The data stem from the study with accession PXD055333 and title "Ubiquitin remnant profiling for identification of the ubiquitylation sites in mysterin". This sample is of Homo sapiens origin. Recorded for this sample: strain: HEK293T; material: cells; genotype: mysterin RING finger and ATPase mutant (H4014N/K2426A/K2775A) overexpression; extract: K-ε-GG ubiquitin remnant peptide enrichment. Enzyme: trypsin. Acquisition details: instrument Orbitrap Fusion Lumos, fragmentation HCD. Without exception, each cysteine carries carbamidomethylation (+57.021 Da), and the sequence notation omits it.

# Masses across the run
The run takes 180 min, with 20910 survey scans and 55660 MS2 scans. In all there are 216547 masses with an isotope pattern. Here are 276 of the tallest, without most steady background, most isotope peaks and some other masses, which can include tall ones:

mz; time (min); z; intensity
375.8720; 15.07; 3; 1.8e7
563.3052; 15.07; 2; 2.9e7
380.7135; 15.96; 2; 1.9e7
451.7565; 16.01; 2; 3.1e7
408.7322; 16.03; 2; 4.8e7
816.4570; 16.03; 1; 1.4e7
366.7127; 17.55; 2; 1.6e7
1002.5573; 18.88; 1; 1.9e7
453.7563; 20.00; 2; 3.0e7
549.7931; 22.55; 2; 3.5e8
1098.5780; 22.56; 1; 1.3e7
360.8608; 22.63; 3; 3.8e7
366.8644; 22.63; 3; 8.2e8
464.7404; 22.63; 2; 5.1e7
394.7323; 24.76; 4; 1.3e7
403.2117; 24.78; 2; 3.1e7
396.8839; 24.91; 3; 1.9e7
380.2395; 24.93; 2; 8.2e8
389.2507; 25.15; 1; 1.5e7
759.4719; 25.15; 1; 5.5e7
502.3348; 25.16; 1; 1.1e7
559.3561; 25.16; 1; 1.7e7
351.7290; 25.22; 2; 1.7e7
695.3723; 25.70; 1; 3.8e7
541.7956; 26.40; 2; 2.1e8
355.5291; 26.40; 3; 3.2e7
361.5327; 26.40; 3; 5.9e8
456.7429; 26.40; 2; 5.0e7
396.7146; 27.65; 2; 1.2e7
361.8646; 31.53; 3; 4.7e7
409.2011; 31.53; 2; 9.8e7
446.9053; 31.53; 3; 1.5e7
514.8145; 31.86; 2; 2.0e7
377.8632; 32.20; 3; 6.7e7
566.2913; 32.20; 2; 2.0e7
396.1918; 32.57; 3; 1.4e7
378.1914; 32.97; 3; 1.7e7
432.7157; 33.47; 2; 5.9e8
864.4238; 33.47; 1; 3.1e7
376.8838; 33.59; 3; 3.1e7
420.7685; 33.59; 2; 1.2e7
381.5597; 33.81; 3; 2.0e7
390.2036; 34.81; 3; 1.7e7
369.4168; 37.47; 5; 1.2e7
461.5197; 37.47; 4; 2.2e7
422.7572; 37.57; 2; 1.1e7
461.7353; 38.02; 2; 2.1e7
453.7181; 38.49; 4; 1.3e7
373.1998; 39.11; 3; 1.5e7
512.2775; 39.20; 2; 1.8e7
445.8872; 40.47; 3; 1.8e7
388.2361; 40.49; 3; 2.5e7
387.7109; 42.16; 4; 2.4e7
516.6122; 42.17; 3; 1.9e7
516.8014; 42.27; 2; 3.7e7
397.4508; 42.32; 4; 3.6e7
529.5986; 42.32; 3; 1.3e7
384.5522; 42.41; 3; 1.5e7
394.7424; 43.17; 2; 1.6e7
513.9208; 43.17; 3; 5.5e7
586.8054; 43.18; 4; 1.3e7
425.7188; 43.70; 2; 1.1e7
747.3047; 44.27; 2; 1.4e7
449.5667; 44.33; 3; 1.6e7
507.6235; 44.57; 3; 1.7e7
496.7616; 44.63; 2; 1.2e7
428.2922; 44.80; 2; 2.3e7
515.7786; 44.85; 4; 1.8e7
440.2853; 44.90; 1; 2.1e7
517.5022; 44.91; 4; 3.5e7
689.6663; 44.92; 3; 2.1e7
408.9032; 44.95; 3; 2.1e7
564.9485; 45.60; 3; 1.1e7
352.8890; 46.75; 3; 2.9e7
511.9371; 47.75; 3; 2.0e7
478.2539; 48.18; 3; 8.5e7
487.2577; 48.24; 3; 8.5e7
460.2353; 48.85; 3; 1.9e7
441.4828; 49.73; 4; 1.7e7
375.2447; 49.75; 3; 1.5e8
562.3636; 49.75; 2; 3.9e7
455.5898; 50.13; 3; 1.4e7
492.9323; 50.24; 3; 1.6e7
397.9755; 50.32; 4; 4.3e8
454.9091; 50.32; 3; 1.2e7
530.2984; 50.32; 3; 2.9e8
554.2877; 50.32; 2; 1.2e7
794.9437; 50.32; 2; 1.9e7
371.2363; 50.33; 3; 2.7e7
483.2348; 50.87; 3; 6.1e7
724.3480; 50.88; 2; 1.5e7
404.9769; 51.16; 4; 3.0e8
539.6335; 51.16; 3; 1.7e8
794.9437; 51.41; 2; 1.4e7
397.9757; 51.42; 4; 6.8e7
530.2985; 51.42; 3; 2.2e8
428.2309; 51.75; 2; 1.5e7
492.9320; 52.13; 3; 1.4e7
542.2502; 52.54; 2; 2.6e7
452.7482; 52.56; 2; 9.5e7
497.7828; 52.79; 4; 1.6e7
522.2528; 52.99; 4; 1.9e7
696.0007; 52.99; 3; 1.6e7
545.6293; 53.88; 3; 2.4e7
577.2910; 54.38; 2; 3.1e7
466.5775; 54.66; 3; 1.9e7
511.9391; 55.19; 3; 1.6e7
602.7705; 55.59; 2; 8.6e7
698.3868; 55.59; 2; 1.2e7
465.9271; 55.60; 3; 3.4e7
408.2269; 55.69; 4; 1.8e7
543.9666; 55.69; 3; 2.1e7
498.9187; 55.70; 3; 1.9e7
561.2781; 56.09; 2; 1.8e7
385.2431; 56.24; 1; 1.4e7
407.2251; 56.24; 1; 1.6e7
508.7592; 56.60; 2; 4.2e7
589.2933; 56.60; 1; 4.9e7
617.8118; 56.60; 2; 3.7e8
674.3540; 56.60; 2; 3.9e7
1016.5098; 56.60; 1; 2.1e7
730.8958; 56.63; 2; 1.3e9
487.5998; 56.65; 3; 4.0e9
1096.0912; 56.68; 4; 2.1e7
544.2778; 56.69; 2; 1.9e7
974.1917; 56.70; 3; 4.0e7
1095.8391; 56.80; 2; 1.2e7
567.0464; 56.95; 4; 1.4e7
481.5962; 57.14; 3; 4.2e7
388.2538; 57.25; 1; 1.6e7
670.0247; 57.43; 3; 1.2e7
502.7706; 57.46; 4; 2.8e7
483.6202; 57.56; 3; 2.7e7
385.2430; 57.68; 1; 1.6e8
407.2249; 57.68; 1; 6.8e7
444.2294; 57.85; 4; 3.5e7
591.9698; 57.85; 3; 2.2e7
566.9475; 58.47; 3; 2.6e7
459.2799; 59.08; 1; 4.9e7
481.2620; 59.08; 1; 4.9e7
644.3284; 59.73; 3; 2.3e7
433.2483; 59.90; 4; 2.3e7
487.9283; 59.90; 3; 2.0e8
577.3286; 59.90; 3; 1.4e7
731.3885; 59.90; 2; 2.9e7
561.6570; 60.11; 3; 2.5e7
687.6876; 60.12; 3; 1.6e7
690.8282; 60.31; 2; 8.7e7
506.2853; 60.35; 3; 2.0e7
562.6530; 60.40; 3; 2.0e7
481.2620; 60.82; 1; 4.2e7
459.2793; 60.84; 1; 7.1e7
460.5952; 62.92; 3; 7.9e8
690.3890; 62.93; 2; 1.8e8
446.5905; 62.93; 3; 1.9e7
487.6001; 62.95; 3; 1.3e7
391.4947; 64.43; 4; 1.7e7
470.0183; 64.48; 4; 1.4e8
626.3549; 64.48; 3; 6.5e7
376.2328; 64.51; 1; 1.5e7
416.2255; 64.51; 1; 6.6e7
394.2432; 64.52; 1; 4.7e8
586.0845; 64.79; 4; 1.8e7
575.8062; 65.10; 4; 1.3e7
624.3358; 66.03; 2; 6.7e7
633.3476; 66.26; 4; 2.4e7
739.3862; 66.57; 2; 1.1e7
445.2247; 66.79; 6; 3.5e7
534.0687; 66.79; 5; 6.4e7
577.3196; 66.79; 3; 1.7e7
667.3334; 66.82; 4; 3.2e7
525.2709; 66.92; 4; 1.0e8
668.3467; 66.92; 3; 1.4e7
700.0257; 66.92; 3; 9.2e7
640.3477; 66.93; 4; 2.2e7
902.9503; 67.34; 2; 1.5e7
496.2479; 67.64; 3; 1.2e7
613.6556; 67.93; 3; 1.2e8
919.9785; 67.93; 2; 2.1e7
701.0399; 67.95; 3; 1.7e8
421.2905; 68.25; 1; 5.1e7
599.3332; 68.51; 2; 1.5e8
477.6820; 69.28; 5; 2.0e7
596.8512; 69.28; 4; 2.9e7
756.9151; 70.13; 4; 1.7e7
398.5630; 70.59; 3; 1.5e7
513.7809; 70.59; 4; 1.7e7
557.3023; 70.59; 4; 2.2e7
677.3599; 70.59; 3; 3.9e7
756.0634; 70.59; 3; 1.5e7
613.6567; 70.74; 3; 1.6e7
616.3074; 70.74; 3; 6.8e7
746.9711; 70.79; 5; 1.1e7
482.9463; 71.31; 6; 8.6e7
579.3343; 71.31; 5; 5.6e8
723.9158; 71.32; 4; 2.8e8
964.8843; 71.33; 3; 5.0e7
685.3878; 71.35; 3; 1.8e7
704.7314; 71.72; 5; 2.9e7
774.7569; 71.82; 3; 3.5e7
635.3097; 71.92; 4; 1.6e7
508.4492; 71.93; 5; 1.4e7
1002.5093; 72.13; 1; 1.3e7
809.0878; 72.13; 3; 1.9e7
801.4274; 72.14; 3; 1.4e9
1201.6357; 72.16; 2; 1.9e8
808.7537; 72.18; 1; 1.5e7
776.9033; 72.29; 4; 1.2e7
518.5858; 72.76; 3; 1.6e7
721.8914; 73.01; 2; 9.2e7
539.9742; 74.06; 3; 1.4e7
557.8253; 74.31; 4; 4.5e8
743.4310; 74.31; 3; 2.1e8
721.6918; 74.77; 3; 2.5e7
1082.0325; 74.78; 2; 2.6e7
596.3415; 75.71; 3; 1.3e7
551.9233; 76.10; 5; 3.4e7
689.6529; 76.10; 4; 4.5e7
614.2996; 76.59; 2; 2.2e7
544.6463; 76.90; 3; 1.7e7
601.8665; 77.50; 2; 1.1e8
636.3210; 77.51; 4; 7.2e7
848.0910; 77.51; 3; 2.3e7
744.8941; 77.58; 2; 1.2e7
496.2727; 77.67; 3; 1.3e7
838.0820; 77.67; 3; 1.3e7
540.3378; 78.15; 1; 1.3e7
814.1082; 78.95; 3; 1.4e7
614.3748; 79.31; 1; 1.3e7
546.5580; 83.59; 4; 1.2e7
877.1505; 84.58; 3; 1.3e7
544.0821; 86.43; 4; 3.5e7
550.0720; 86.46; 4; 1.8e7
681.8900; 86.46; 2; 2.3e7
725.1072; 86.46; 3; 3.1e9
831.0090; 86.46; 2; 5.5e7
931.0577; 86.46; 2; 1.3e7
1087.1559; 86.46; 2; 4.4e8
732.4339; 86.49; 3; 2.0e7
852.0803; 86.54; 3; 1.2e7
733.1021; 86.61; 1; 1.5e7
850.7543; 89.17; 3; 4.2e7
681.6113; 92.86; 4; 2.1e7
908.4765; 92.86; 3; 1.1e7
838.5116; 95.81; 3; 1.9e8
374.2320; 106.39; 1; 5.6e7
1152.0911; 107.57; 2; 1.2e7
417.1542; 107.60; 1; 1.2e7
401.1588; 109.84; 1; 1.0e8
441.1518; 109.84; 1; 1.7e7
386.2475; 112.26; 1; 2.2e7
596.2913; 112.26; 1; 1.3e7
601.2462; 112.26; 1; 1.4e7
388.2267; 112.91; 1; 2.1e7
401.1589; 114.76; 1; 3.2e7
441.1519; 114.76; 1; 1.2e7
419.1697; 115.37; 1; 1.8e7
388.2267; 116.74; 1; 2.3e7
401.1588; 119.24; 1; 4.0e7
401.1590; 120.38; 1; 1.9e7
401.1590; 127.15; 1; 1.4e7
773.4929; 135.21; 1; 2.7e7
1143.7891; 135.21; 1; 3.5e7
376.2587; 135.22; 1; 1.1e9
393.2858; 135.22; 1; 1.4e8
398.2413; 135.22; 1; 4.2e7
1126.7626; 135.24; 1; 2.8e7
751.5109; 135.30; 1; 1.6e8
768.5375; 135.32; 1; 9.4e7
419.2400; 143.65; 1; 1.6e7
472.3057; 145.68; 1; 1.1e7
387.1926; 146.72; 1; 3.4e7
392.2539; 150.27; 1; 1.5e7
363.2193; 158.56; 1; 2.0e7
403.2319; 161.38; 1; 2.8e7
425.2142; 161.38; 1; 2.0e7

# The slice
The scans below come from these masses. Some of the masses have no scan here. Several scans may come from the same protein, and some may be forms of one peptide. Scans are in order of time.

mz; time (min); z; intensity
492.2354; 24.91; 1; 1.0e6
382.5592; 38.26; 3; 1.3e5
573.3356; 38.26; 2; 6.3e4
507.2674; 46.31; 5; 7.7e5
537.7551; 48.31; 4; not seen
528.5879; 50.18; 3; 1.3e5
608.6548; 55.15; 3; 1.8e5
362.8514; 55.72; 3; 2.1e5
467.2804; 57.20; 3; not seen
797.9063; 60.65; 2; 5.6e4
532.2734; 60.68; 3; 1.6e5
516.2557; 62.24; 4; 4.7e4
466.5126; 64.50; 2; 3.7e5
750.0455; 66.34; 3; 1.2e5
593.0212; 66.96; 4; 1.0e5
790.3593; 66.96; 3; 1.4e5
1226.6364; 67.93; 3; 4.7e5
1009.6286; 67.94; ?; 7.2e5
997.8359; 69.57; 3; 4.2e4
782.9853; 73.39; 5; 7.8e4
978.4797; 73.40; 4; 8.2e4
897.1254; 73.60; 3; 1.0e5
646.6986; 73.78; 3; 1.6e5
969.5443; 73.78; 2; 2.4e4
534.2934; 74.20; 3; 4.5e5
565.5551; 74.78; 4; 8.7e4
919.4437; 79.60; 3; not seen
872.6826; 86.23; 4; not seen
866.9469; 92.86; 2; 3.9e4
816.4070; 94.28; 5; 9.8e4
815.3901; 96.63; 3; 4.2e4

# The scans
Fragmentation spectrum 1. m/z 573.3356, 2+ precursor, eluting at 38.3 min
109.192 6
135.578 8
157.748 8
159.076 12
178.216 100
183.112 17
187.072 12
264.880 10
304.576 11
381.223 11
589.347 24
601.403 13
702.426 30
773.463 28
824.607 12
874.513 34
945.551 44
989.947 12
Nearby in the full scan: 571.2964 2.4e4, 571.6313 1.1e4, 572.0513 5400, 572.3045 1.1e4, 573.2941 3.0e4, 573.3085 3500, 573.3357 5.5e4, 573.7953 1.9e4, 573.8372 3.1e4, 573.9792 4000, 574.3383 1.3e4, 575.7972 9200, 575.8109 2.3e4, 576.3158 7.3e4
Best match: VTATALK[GG]TAR
Estimated probability: 0.99
Identified fragments: 183.112 is b2-H2O | 589.347 is y4 | 702.426 is y5 | 773.463 is y6 | 874.513 is y7 | 945.551 is y8

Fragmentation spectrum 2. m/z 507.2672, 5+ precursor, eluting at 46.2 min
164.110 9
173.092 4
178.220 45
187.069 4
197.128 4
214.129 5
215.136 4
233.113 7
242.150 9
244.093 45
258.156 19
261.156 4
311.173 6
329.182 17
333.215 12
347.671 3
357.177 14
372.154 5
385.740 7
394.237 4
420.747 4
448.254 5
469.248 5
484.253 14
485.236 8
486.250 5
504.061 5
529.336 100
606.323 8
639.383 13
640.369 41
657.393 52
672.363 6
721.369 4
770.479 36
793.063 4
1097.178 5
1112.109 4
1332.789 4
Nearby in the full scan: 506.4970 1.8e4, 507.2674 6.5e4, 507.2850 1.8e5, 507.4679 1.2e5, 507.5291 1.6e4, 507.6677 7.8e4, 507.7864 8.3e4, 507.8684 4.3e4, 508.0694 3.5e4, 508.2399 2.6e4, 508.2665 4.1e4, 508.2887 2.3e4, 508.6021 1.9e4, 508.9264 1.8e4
Best match: no peptide assigned

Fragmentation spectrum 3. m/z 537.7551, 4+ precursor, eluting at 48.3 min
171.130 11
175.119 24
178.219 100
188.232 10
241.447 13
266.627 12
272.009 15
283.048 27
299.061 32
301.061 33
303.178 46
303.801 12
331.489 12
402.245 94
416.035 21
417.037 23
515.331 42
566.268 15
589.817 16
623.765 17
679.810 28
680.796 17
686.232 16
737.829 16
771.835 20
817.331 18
Best match: LPCTHK[GG]GTYADDCLVQR
Estimated probability: 0.90
Identified fragments: 175.119 is y1 | 303.178 is y2 | 402.245 is y3 | 515.331 is y4 | 679.810 is b11^2+ | 817.331 is b13^2+

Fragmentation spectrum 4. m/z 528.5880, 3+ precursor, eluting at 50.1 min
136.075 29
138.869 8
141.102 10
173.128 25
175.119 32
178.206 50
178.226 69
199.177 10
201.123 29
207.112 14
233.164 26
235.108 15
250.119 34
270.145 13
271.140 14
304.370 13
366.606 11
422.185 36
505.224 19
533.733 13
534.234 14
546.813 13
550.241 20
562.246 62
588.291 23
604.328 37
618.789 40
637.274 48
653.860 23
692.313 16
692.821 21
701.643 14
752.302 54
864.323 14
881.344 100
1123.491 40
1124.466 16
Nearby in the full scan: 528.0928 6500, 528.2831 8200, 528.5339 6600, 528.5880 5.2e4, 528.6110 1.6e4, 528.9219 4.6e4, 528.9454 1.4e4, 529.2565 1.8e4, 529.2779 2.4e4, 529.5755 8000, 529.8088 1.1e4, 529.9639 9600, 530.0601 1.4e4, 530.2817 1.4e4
Best match: LSFLK[GG]EDSQSCR
Estimated probability: 0.99
Identified fragments: 173.128 is a2 | 175.119 is y1 | 201.123 is b2 | 207.112 is internal SF-CO | 235.108 is internal SF | 422.185 is y3 | 550.241 is y4 | 562.246 is y8^2+ | 618.789 is y9^2+ | 637.274 is y5 | 692.313 is y10^2+ | 692.821 is y10^2+ 13C | 752.302 is y6 | 864.323 is y7-NH3 | 881.344 is y7 | 1123.491 is y8

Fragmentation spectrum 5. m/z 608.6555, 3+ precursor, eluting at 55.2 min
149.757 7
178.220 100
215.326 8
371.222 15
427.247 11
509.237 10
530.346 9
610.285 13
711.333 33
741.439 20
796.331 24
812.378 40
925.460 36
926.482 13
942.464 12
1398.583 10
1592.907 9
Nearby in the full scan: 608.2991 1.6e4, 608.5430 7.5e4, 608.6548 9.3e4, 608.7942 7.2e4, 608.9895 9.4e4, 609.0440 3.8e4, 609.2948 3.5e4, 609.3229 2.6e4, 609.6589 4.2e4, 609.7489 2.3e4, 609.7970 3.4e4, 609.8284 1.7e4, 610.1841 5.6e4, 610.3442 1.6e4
Best match: QTVQSK[GG]ILTTGENYK
Estimated probability: 0.90
Identified fragments: 610.285 is y5 | 711.333 is y6 | 812.378 is y7 | 925.460 is y8

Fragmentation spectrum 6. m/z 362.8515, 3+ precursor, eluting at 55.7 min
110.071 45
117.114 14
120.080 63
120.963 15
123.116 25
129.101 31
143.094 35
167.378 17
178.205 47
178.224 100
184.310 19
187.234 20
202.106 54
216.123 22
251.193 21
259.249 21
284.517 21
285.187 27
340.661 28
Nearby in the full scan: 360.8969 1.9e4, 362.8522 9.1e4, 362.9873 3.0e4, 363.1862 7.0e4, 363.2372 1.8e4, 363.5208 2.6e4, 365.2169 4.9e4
Best match: no reliable match

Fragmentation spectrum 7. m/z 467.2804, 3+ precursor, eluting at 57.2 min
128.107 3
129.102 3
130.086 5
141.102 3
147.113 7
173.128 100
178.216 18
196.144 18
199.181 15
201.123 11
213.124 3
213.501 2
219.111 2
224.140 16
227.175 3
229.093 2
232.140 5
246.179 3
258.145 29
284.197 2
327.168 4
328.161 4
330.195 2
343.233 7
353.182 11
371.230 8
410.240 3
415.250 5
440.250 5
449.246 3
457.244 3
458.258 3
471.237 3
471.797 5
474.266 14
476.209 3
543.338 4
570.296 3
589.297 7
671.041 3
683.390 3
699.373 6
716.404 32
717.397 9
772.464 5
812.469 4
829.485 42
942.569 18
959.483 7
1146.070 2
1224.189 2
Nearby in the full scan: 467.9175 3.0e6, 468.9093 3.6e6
Best match: SLSGLILK[GG]NNVK
Estimated probability: 0.99
Identified fragments: 129.102 is y1-H2O | 130.086 is y1-NH3 | 147.113 is y1 | 173.128 is a2 | 199.181 is internal LI-CO | 201.123 is b2 | 227.175 is internal LI | 229.093 is internal NN | 246.179 is y2 | 258.145 is internal LSG | 284.197 is internal GLI | 327.168 is b4-H2O | 328.161 is internal NNV | 371.230 is internal LSGL | 415.250 is y6^2+ | 440.250 is b5-H2O | 457.244 is y4-NH3 | 458.258 is b5 | 471.797 is y7^2+ | 474.266 is y4 | 570.296 is internal K[GG]NNV | 699.373 is y5-NH3 | 716.404 is y5 | 812.469 is y6-NH3 | 829.485 is y6 | 942.569 is y7

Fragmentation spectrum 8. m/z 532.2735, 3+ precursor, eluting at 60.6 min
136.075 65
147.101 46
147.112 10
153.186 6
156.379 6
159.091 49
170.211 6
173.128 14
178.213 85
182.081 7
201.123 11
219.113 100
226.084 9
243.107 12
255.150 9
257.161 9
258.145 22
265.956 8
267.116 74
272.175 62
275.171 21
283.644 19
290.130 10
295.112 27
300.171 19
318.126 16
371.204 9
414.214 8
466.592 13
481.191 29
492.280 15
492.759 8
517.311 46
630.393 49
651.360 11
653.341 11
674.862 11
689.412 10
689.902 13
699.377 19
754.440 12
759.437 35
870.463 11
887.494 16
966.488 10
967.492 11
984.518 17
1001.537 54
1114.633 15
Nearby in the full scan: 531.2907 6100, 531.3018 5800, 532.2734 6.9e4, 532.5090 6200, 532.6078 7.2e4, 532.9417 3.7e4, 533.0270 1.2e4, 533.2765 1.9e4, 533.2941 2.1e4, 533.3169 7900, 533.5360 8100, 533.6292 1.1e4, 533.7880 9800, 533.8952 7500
Best match: YMWINQELK[GG]QK
Estimated probability: 0.99
Identified fragments: 136.075 is imm Y | 147.112 is y1 | 159.091 is imm W | 243.107 is internal NQ | 257.161 is y2-H2O | 258.145 is y2-NH3 | 267.116 is a2 | 272.175 is internal WI-CO | 275.171 is y2 | 290.130 is internal MW-CO | 295.112 is b2 | 300.171 is internal WI | 318.126 is internal MW | 371.204 is internal K[GG]Q | 414.214 is internal WIN | 481.191 is b3 | 492.759 is y7-NH3^2+ | 517.311 is y3 | 630.393 is y4 | 759.437 is y5 | 870.463 is y6-NH3 | 887.494 is y6 | 984.518 is y7-NH3 | 1001.537 is y7 | 1114.633 is y8

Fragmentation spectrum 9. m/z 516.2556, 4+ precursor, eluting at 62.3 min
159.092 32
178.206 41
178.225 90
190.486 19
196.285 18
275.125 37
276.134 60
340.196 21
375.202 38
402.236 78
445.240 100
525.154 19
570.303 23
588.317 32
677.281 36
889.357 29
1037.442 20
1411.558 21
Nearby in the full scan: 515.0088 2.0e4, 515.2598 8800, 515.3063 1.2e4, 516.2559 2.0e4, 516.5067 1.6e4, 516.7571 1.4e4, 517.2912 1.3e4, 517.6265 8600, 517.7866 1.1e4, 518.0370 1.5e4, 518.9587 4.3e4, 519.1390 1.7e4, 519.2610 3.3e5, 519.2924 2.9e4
Best match: HHLCEPDMK[GG]LVWPSAK
Estimated probability: 0.90
Identified fragments: 159.092 is imm W | 275.125 is b2 | 402.236 is y4 | 570.303 is y5-H2O | 588.317 is y5 | 677.281 is b5 | 889.357 is b7

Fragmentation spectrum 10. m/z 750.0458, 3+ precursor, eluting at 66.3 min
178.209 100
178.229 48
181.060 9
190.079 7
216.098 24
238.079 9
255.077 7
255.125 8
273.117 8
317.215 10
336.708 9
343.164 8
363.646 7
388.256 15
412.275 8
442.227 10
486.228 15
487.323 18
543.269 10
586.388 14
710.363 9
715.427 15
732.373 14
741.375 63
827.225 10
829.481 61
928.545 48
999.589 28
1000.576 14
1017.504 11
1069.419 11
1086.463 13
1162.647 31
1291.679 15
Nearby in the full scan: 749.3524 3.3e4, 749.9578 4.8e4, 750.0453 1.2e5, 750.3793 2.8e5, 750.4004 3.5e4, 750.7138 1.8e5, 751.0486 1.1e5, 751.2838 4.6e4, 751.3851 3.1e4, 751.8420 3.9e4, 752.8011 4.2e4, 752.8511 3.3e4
Best match: SQGNVDNK[GG]EYAVNEVVAGIK
Estimated probability: 0.99
Identified fragments: 216.098 is b2 | 273.117 is b3 | 317.215 is y3 | 388.256 is y4 | 442.227 is internal VNEV | 486.228 is b5 | 487.323 is y5 | 586.388 is y6 | 715.427 is y7 | 829.481 is y8 | 928.545 is y9 | 999.589 is y10 | 1086.463 is b9 | 1162.647 is y11 | 1291.679 is y12

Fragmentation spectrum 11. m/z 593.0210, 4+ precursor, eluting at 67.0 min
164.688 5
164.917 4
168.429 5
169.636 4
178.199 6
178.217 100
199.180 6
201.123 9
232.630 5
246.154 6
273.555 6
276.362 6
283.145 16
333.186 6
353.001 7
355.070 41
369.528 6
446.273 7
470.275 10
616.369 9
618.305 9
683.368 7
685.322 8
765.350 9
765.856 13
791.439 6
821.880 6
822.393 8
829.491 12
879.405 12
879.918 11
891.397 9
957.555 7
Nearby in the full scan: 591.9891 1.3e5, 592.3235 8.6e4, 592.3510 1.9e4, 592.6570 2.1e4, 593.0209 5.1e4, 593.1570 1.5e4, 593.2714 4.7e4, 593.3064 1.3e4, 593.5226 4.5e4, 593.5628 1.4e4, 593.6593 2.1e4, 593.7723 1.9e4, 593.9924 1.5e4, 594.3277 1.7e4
Best match: YFDSVDICK[GG]VHSDWQEAR
Estimated probability: 0.90
Identified fragments: 246.154 is y2 | 283.145 is a2 | 685.322 is y10^2+ | 765.350 is y11^2+ | 765.856 is y11^2+ 13C | 821.880 is y12^2+ | 879.405 is y13^2+ | 891.397 is y7

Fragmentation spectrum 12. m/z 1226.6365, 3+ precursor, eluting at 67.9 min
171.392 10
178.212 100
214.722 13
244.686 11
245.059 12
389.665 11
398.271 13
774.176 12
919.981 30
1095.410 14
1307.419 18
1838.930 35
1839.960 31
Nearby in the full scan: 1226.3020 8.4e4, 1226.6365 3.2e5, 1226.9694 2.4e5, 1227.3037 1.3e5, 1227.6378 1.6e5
Best match: YILDFIAALVSAFDIGEEK[GG]TRVGVVQYSSDTR with an M+1 precursor
Estimated probability: 0.60
Could also be: LVESAIQSMEEPQMALYLQQAKELINKVGAMSK (0.15)
The fragments do not clearly separate these candidates.
Identified fragments for the leading candidate: 919.981 is y15^2+ | 1838.930 is b17

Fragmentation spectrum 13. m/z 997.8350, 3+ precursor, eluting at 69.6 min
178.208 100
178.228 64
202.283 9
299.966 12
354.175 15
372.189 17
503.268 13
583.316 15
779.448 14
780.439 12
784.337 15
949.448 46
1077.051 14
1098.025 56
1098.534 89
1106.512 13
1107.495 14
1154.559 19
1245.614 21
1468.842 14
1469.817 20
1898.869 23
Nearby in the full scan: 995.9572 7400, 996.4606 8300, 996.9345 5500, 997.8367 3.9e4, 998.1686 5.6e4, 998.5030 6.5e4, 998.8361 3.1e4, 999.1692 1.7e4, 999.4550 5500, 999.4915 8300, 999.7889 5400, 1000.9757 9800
Best match: EK[GG]IQALPTVPVTEEHVGSGLECPVCK
Estimated probability: 0.60
Identified fragments: 354.175 is b2-H2O | 372.189 is b2 | 503.268 is y4 | 779.448 is b6-H2O | 780.439 is b6-NH3 | 949.448 is y17^2+ | 1098.025 is y20^2+ | 1098.534 is y20^2+ 13C | 1106.512 is y10 | 1154.559 is y21^2+ | 1245.614 is y23-NH3^2+

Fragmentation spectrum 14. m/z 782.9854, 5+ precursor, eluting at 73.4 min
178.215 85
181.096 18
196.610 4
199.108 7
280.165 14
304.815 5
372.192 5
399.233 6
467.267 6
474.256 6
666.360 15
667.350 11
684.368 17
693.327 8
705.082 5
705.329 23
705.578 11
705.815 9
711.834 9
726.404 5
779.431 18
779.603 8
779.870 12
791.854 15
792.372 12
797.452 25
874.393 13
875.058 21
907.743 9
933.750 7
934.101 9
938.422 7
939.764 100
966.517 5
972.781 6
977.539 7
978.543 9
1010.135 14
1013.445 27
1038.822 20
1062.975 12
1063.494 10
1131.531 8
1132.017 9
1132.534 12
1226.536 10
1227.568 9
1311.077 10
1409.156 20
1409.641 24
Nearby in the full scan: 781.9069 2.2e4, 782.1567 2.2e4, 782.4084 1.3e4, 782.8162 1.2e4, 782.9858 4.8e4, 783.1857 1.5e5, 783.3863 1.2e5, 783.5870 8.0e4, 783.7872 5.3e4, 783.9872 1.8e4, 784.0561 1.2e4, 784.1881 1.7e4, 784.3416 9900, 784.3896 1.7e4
Best match: EK[GG]IQALPTVPVTEEHVGSGLECPVCKDDYALGER
Estimated probability: 0.90
Identified fragments: 181.096 is y3^2+ | 199.108 is internal PT | 372.192 is b2 | 399.233 is b6^2+ | 467.267 is b3-H2O | 666.360 is b5-H2O | 667.350 is b5-NH3 | 684.368 is b5 | 711.834 is y12^2+ | 779.431 is b6-H2O | 791.854 is y13^2+ | 797.452 is b6 | 874.393 is y23^3+ | 938.422 is y8 | 939.764 is y25^3+ | 972.781 is y26^3+ | 977.539 is b8-H2O | 978.543 is b8-NH3 | 1013.445 is y18^2+ | 1038.822 is y28^3+ | 1062.975 is y19^2+ | 1131.531 is y20^2+ | 1226.536 is y10 | 1311.077 is y23^2+ | 1409.156 is y25^2+

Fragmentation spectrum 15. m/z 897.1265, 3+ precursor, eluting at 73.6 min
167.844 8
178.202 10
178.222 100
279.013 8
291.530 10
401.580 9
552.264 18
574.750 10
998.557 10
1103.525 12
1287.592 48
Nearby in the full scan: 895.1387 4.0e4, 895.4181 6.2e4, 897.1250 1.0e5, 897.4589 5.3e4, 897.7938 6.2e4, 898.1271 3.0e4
Best match: GIVATTK[GG]AAALQYPSPSAAQDMVER
Estimated probability: 0.60
Identified fragments: 552.264 is y10^2+ | 998.557 is b10 | 1103.525 is y10 | 1287.592 is y12

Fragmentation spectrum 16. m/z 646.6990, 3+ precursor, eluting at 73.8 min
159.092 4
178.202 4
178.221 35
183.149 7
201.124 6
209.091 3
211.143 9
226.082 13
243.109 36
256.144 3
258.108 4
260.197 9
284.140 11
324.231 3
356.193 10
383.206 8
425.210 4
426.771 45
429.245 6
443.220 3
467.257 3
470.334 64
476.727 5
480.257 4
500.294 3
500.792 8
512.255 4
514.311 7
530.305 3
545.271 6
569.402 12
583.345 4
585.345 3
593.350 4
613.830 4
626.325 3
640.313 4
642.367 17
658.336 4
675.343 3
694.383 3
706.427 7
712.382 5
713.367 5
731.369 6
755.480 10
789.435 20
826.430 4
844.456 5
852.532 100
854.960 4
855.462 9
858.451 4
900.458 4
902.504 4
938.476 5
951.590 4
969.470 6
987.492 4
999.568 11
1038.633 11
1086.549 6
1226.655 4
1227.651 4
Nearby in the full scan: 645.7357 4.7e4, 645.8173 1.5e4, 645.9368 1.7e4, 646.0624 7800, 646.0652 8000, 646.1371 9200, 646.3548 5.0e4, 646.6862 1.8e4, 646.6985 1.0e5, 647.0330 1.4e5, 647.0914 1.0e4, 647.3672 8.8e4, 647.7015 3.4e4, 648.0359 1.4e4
Best match: NQLSSQK[GG]SVPWVPILK
Estimated probability: 0.99
Identified fragments: 159.092 is imm W | 183.149 is internal PI-CO | 201.124 is internal LS | 211.143 is internal PI | 226.082 is b2-NH3 | 243.109 is b2 | 256.144 is internal PW-CO | 260.197 is y2 | 284.140 is internal PW | 356.193 is b3 | 383.206 is internal VPW | 425.210 is b4-H2O | 426.771 is y7^2+ | 429.245 is internal K[GG]SV | 443.220 is b4 | 470.334 is y4 | 480.257 is internal PWVP | 545.271 is internal SSQK[GG] | 569.402 is y5 | 706.427 is internal PWVPIL | 755.480 is y6 | 852.532 is y7 | 900.458 is b7 | 969.470 is b8-H2O | 987.492 is b8 | 1038.633 is y9 | 1086.549 is b9

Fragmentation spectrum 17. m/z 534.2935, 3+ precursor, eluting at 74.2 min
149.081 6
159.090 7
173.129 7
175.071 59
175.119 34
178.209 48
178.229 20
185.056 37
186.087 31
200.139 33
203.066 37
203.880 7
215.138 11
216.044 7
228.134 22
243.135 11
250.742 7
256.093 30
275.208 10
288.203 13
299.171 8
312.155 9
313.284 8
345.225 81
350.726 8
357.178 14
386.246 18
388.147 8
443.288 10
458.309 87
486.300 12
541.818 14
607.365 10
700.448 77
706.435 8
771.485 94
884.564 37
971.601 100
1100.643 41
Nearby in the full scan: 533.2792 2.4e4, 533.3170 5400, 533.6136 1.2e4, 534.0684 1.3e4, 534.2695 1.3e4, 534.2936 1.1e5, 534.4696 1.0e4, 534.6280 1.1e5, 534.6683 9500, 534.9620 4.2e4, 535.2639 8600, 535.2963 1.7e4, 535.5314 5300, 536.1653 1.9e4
Best match: DSANLESLAK[GG]LGIR
Estimated probability: 0.99
Identified fragments: 175.071 is a2 | 175.119 is y1 | 185.056 is b2-H2O | 186.087 is internal AN | 200.139 is internal NL-CO | 203.066 is b2 | 215.138 is internal LE-CO | 228.134 is internal NL | 243.135 is internal LE | 256.093 is b3-H2O | 288.203 is y2 | 299.171 is internal ANL | 345.225 is y3 | 350.726 is y5^2+ | 357.178 is internal NLE | 386.246 is y6^2+ | 388.147 is b4 | 458.309 is y4 | 486.300 is y8^2+ | 541.818 is y9-H2O^2+ | 607.365 is y10^2+ | 700.448 is y5 | 771.485 is y6 | 884.564 is y7 | 971.601 is y8 | 1100.643 is y9

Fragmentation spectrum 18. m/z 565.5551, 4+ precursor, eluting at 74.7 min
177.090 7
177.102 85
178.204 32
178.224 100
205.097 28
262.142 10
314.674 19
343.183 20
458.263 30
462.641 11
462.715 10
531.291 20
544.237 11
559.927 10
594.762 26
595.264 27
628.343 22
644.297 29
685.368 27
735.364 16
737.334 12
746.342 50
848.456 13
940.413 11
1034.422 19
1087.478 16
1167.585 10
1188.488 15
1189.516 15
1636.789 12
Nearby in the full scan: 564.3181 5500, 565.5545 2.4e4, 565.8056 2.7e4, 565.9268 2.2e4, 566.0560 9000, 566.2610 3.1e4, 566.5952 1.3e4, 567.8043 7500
Best match: YK[GG]ITDIIGKEEGIGPENLR
Estimated probability: 0.85
Identified fragments: 314.674 is y5^2+ | 343.183 is y6^2+ | 531.291 is y4 | 628.343 is y5 | 685.368 is y6 | 735.364 is b5 | 848.456 is b6

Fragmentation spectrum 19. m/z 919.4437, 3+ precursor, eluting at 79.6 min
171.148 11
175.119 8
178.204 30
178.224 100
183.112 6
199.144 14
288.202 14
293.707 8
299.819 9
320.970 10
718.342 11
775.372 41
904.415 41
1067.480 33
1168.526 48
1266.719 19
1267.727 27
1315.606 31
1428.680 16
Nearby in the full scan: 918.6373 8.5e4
Best match: VVTEK[GG]SPTDWALFTYEGNSNDIR
Estimated probability: 0.90
Identified fragments: 171.148 is a2 | 175.119 is y1 | 199.144 is b2 | 288.202 is y2 | 718.342 is y6 | 775.372 is y7 | 904.415 is y8 | 1067.480 is y9 | 1168.526 is y10 | 1315.606 is y11 | 1428.680 is y12

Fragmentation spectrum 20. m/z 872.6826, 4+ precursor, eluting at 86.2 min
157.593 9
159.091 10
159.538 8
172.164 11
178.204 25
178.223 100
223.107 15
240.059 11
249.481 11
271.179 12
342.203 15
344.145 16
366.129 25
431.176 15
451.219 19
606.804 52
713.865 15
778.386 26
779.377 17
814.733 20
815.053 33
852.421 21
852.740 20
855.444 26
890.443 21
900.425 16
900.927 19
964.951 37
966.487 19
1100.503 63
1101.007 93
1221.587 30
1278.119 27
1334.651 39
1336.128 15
Best match: YSDIDIILLK[GG]GDVEEDETIPDSEQDIRPR
Estimated probability: 0.90
Identified fragments: 223.107 is a2 | 271.179 is y4^2+ | 342.203 is internal IDI | 344.145 is internal DID | 366.129 is b3 | 431.176 is internal SDID | 606.804 is y10^2+ | 713.865 is y12^2+ | 778.386 is y13^2+ | 814.733 is y20^3+ | 852.421 is y21^3+ | 900.425 is y15^2+ | 900.927 is y15^2+ 13C | 964.951 is y16^2+ | 1100.503 is y19^2+ | 1101.007 is y19^2+ 13C | 1221.587 is y20^2+ | 1278.119 is y21^2+ | 1334.651 is y22^2+

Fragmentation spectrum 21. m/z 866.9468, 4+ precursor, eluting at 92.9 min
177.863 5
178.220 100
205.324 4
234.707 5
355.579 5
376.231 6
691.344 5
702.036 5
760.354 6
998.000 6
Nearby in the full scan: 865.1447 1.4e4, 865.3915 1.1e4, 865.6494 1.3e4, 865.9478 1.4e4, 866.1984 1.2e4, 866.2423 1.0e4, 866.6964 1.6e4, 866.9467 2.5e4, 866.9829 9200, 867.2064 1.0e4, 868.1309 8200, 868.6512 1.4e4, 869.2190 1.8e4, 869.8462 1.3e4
Best match: K[GG]PGKTEIQKCSVSAWTDLVFLVDGSWSVGR
Estimated probability: 0.35
Could also be: KPGKTEIQK[GG]CSVSAWTDLVFLVDGSWSVGR (0.10); KPGK[GG]TEIQKCSVSAWTDLVFLVDGSWSVGR (0.10)
Localization is not certain.
Identified fragments for the leading candidate: 691.344 is y6 | 998.000 is y18^2+

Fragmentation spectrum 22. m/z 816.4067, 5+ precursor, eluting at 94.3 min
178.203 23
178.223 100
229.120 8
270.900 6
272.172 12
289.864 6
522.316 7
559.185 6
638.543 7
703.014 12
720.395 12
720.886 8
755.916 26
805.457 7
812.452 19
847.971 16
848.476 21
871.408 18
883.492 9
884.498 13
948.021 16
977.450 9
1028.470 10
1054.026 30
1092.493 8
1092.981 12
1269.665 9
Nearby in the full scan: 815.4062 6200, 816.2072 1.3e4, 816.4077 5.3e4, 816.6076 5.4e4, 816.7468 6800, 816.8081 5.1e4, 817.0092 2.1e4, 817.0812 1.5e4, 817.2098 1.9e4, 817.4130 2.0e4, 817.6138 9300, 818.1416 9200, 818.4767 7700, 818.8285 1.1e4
Best match: unknown

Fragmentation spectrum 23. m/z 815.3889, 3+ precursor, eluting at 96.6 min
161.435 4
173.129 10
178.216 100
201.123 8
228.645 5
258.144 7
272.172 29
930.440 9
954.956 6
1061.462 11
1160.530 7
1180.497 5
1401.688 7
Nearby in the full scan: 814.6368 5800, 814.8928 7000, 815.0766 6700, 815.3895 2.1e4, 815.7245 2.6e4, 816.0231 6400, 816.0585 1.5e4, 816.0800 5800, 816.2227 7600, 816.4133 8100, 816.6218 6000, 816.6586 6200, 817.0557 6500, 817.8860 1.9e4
Best match: SLGADFTFGFIQVMDGEK[GG]DPR
Estimated probability: 0.90
Identified fragments: 173.129 is a2 | 201.123 is b2 | 258.144 is b3 | 272.172 is y2 | 930.440 is y7 | 1061.462 is y8 | 1160.530 is y9 | 1401.688 is y11

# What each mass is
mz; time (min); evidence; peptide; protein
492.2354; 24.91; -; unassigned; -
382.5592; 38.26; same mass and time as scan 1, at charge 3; VTATALK[GG]TAR; TSR2
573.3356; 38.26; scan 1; VTATALK[GG]TAR; TSR2
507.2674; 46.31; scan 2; unassigned; -
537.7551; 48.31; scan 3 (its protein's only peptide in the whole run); LPCTHK[GG]GTYADDCLVQR; FCF1 (rests on one peptide)
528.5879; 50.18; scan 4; LSFLK[GG]EDSQSCR; MMS19
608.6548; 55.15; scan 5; QTVQSK[GG]ILTTGENYK; BIRC2
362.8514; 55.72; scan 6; unassigned; -
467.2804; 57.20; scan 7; SLSGLILK[GG]NNVK; TNPO1 (or a close relative)
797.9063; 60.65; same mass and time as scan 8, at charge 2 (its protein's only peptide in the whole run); YMWINQELK[GG]QK; KIF7 (rests on one peptide)
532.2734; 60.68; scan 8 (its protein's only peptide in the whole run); YMWINQELK[GG]QK; KIF7 (rests on one peptide)
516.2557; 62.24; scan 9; HHLCEPDMK[GG]LVWPSAK; MMS19
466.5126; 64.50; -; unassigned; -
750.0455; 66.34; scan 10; SQGNVDNK[GG]EYAVNEVVAGIK; MORF4L2
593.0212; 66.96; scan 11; YFDSVDICK[GG]VHSDWQEAR; CAPN15
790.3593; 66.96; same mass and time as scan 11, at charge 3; YFDSVDICK[GG]VHSDWQEAR; CAPN15
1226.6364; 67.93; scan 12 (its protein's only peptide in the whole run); YILDFIAALVSAFDIGEEK[GG]TRVGVVQYSSDTR with an M+1 precursor (uncertain); COL12A1, if the peptide is right (rests on one peptide)
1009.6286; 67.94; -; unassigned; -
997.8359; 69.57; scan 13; EK[GG]IQALPTVPVTEEHVGSGLECPVCK (uncertain); RNF126, if the peptide is right
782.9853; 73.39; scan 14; EK[GG]IQALPTVPVTEEHVGSGLECPVCKDDYALGER; RNF126
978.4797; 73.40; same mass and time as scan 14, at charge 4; EK[GG]IQALPTVPVTEEHVGSGLECPVCKDDYALGER; RNF126
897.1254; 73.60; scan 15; GIVATTK[GG]AAALQYPSPSAAQDMVER (uncertain); BCAR1, if the peptide is right
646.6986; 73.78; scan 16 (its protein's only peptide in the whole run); NQLSSQK[GG]SVPWVPILK; SLC17A5 (rests on one peptide)
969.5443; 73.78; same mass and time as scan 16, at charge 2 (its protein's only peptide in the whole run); NQLSSQK[GG]SVPWVPILK; SLC17A5 (rests on one peptide)
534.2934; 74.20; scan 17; DSANLESLAK[GG]LGIR; DUSP9
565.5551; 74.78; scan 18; YK[GG]ITDIIGKEEGIGPENLR; ACACA
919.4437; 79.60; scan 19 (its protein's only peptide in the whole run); VVTEK[GG]SPTDWALFTYEGNSNDIR; DBNL (rests on one peptide)
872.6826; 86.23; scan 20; YSDIDIILLK[GG]GDVEEDETIPDSEQDIRPR; TNPO1
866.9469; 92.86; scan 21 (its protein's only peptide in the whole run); K[GG]PGKTEIQKCSVSAWTDLVFLVDGSWSVGR (only a guess); COL12A1, if the peptide is right (rests on one peptide)
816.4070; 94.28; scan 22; unassigned; -
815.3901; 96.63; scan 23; SLGADFTFGFIQVMDGEK[GG]DPR; MMS19

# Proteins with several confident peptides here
- Scans 4, 9 and 23: 3 peptides of MMS19 nucleotide excision repair protein homolog (MMS19, Q96T76). These scans cover residues 168-188, 358-373 and 492-503 of its 1030 residues.
- Scans 7 and 20: 2 peptides of Transportin-1 (TNPO1, Q92973). These scans cover residues 74-85 and 318-346 of its 898 residues. 1 of the peptides could also come from a close relative.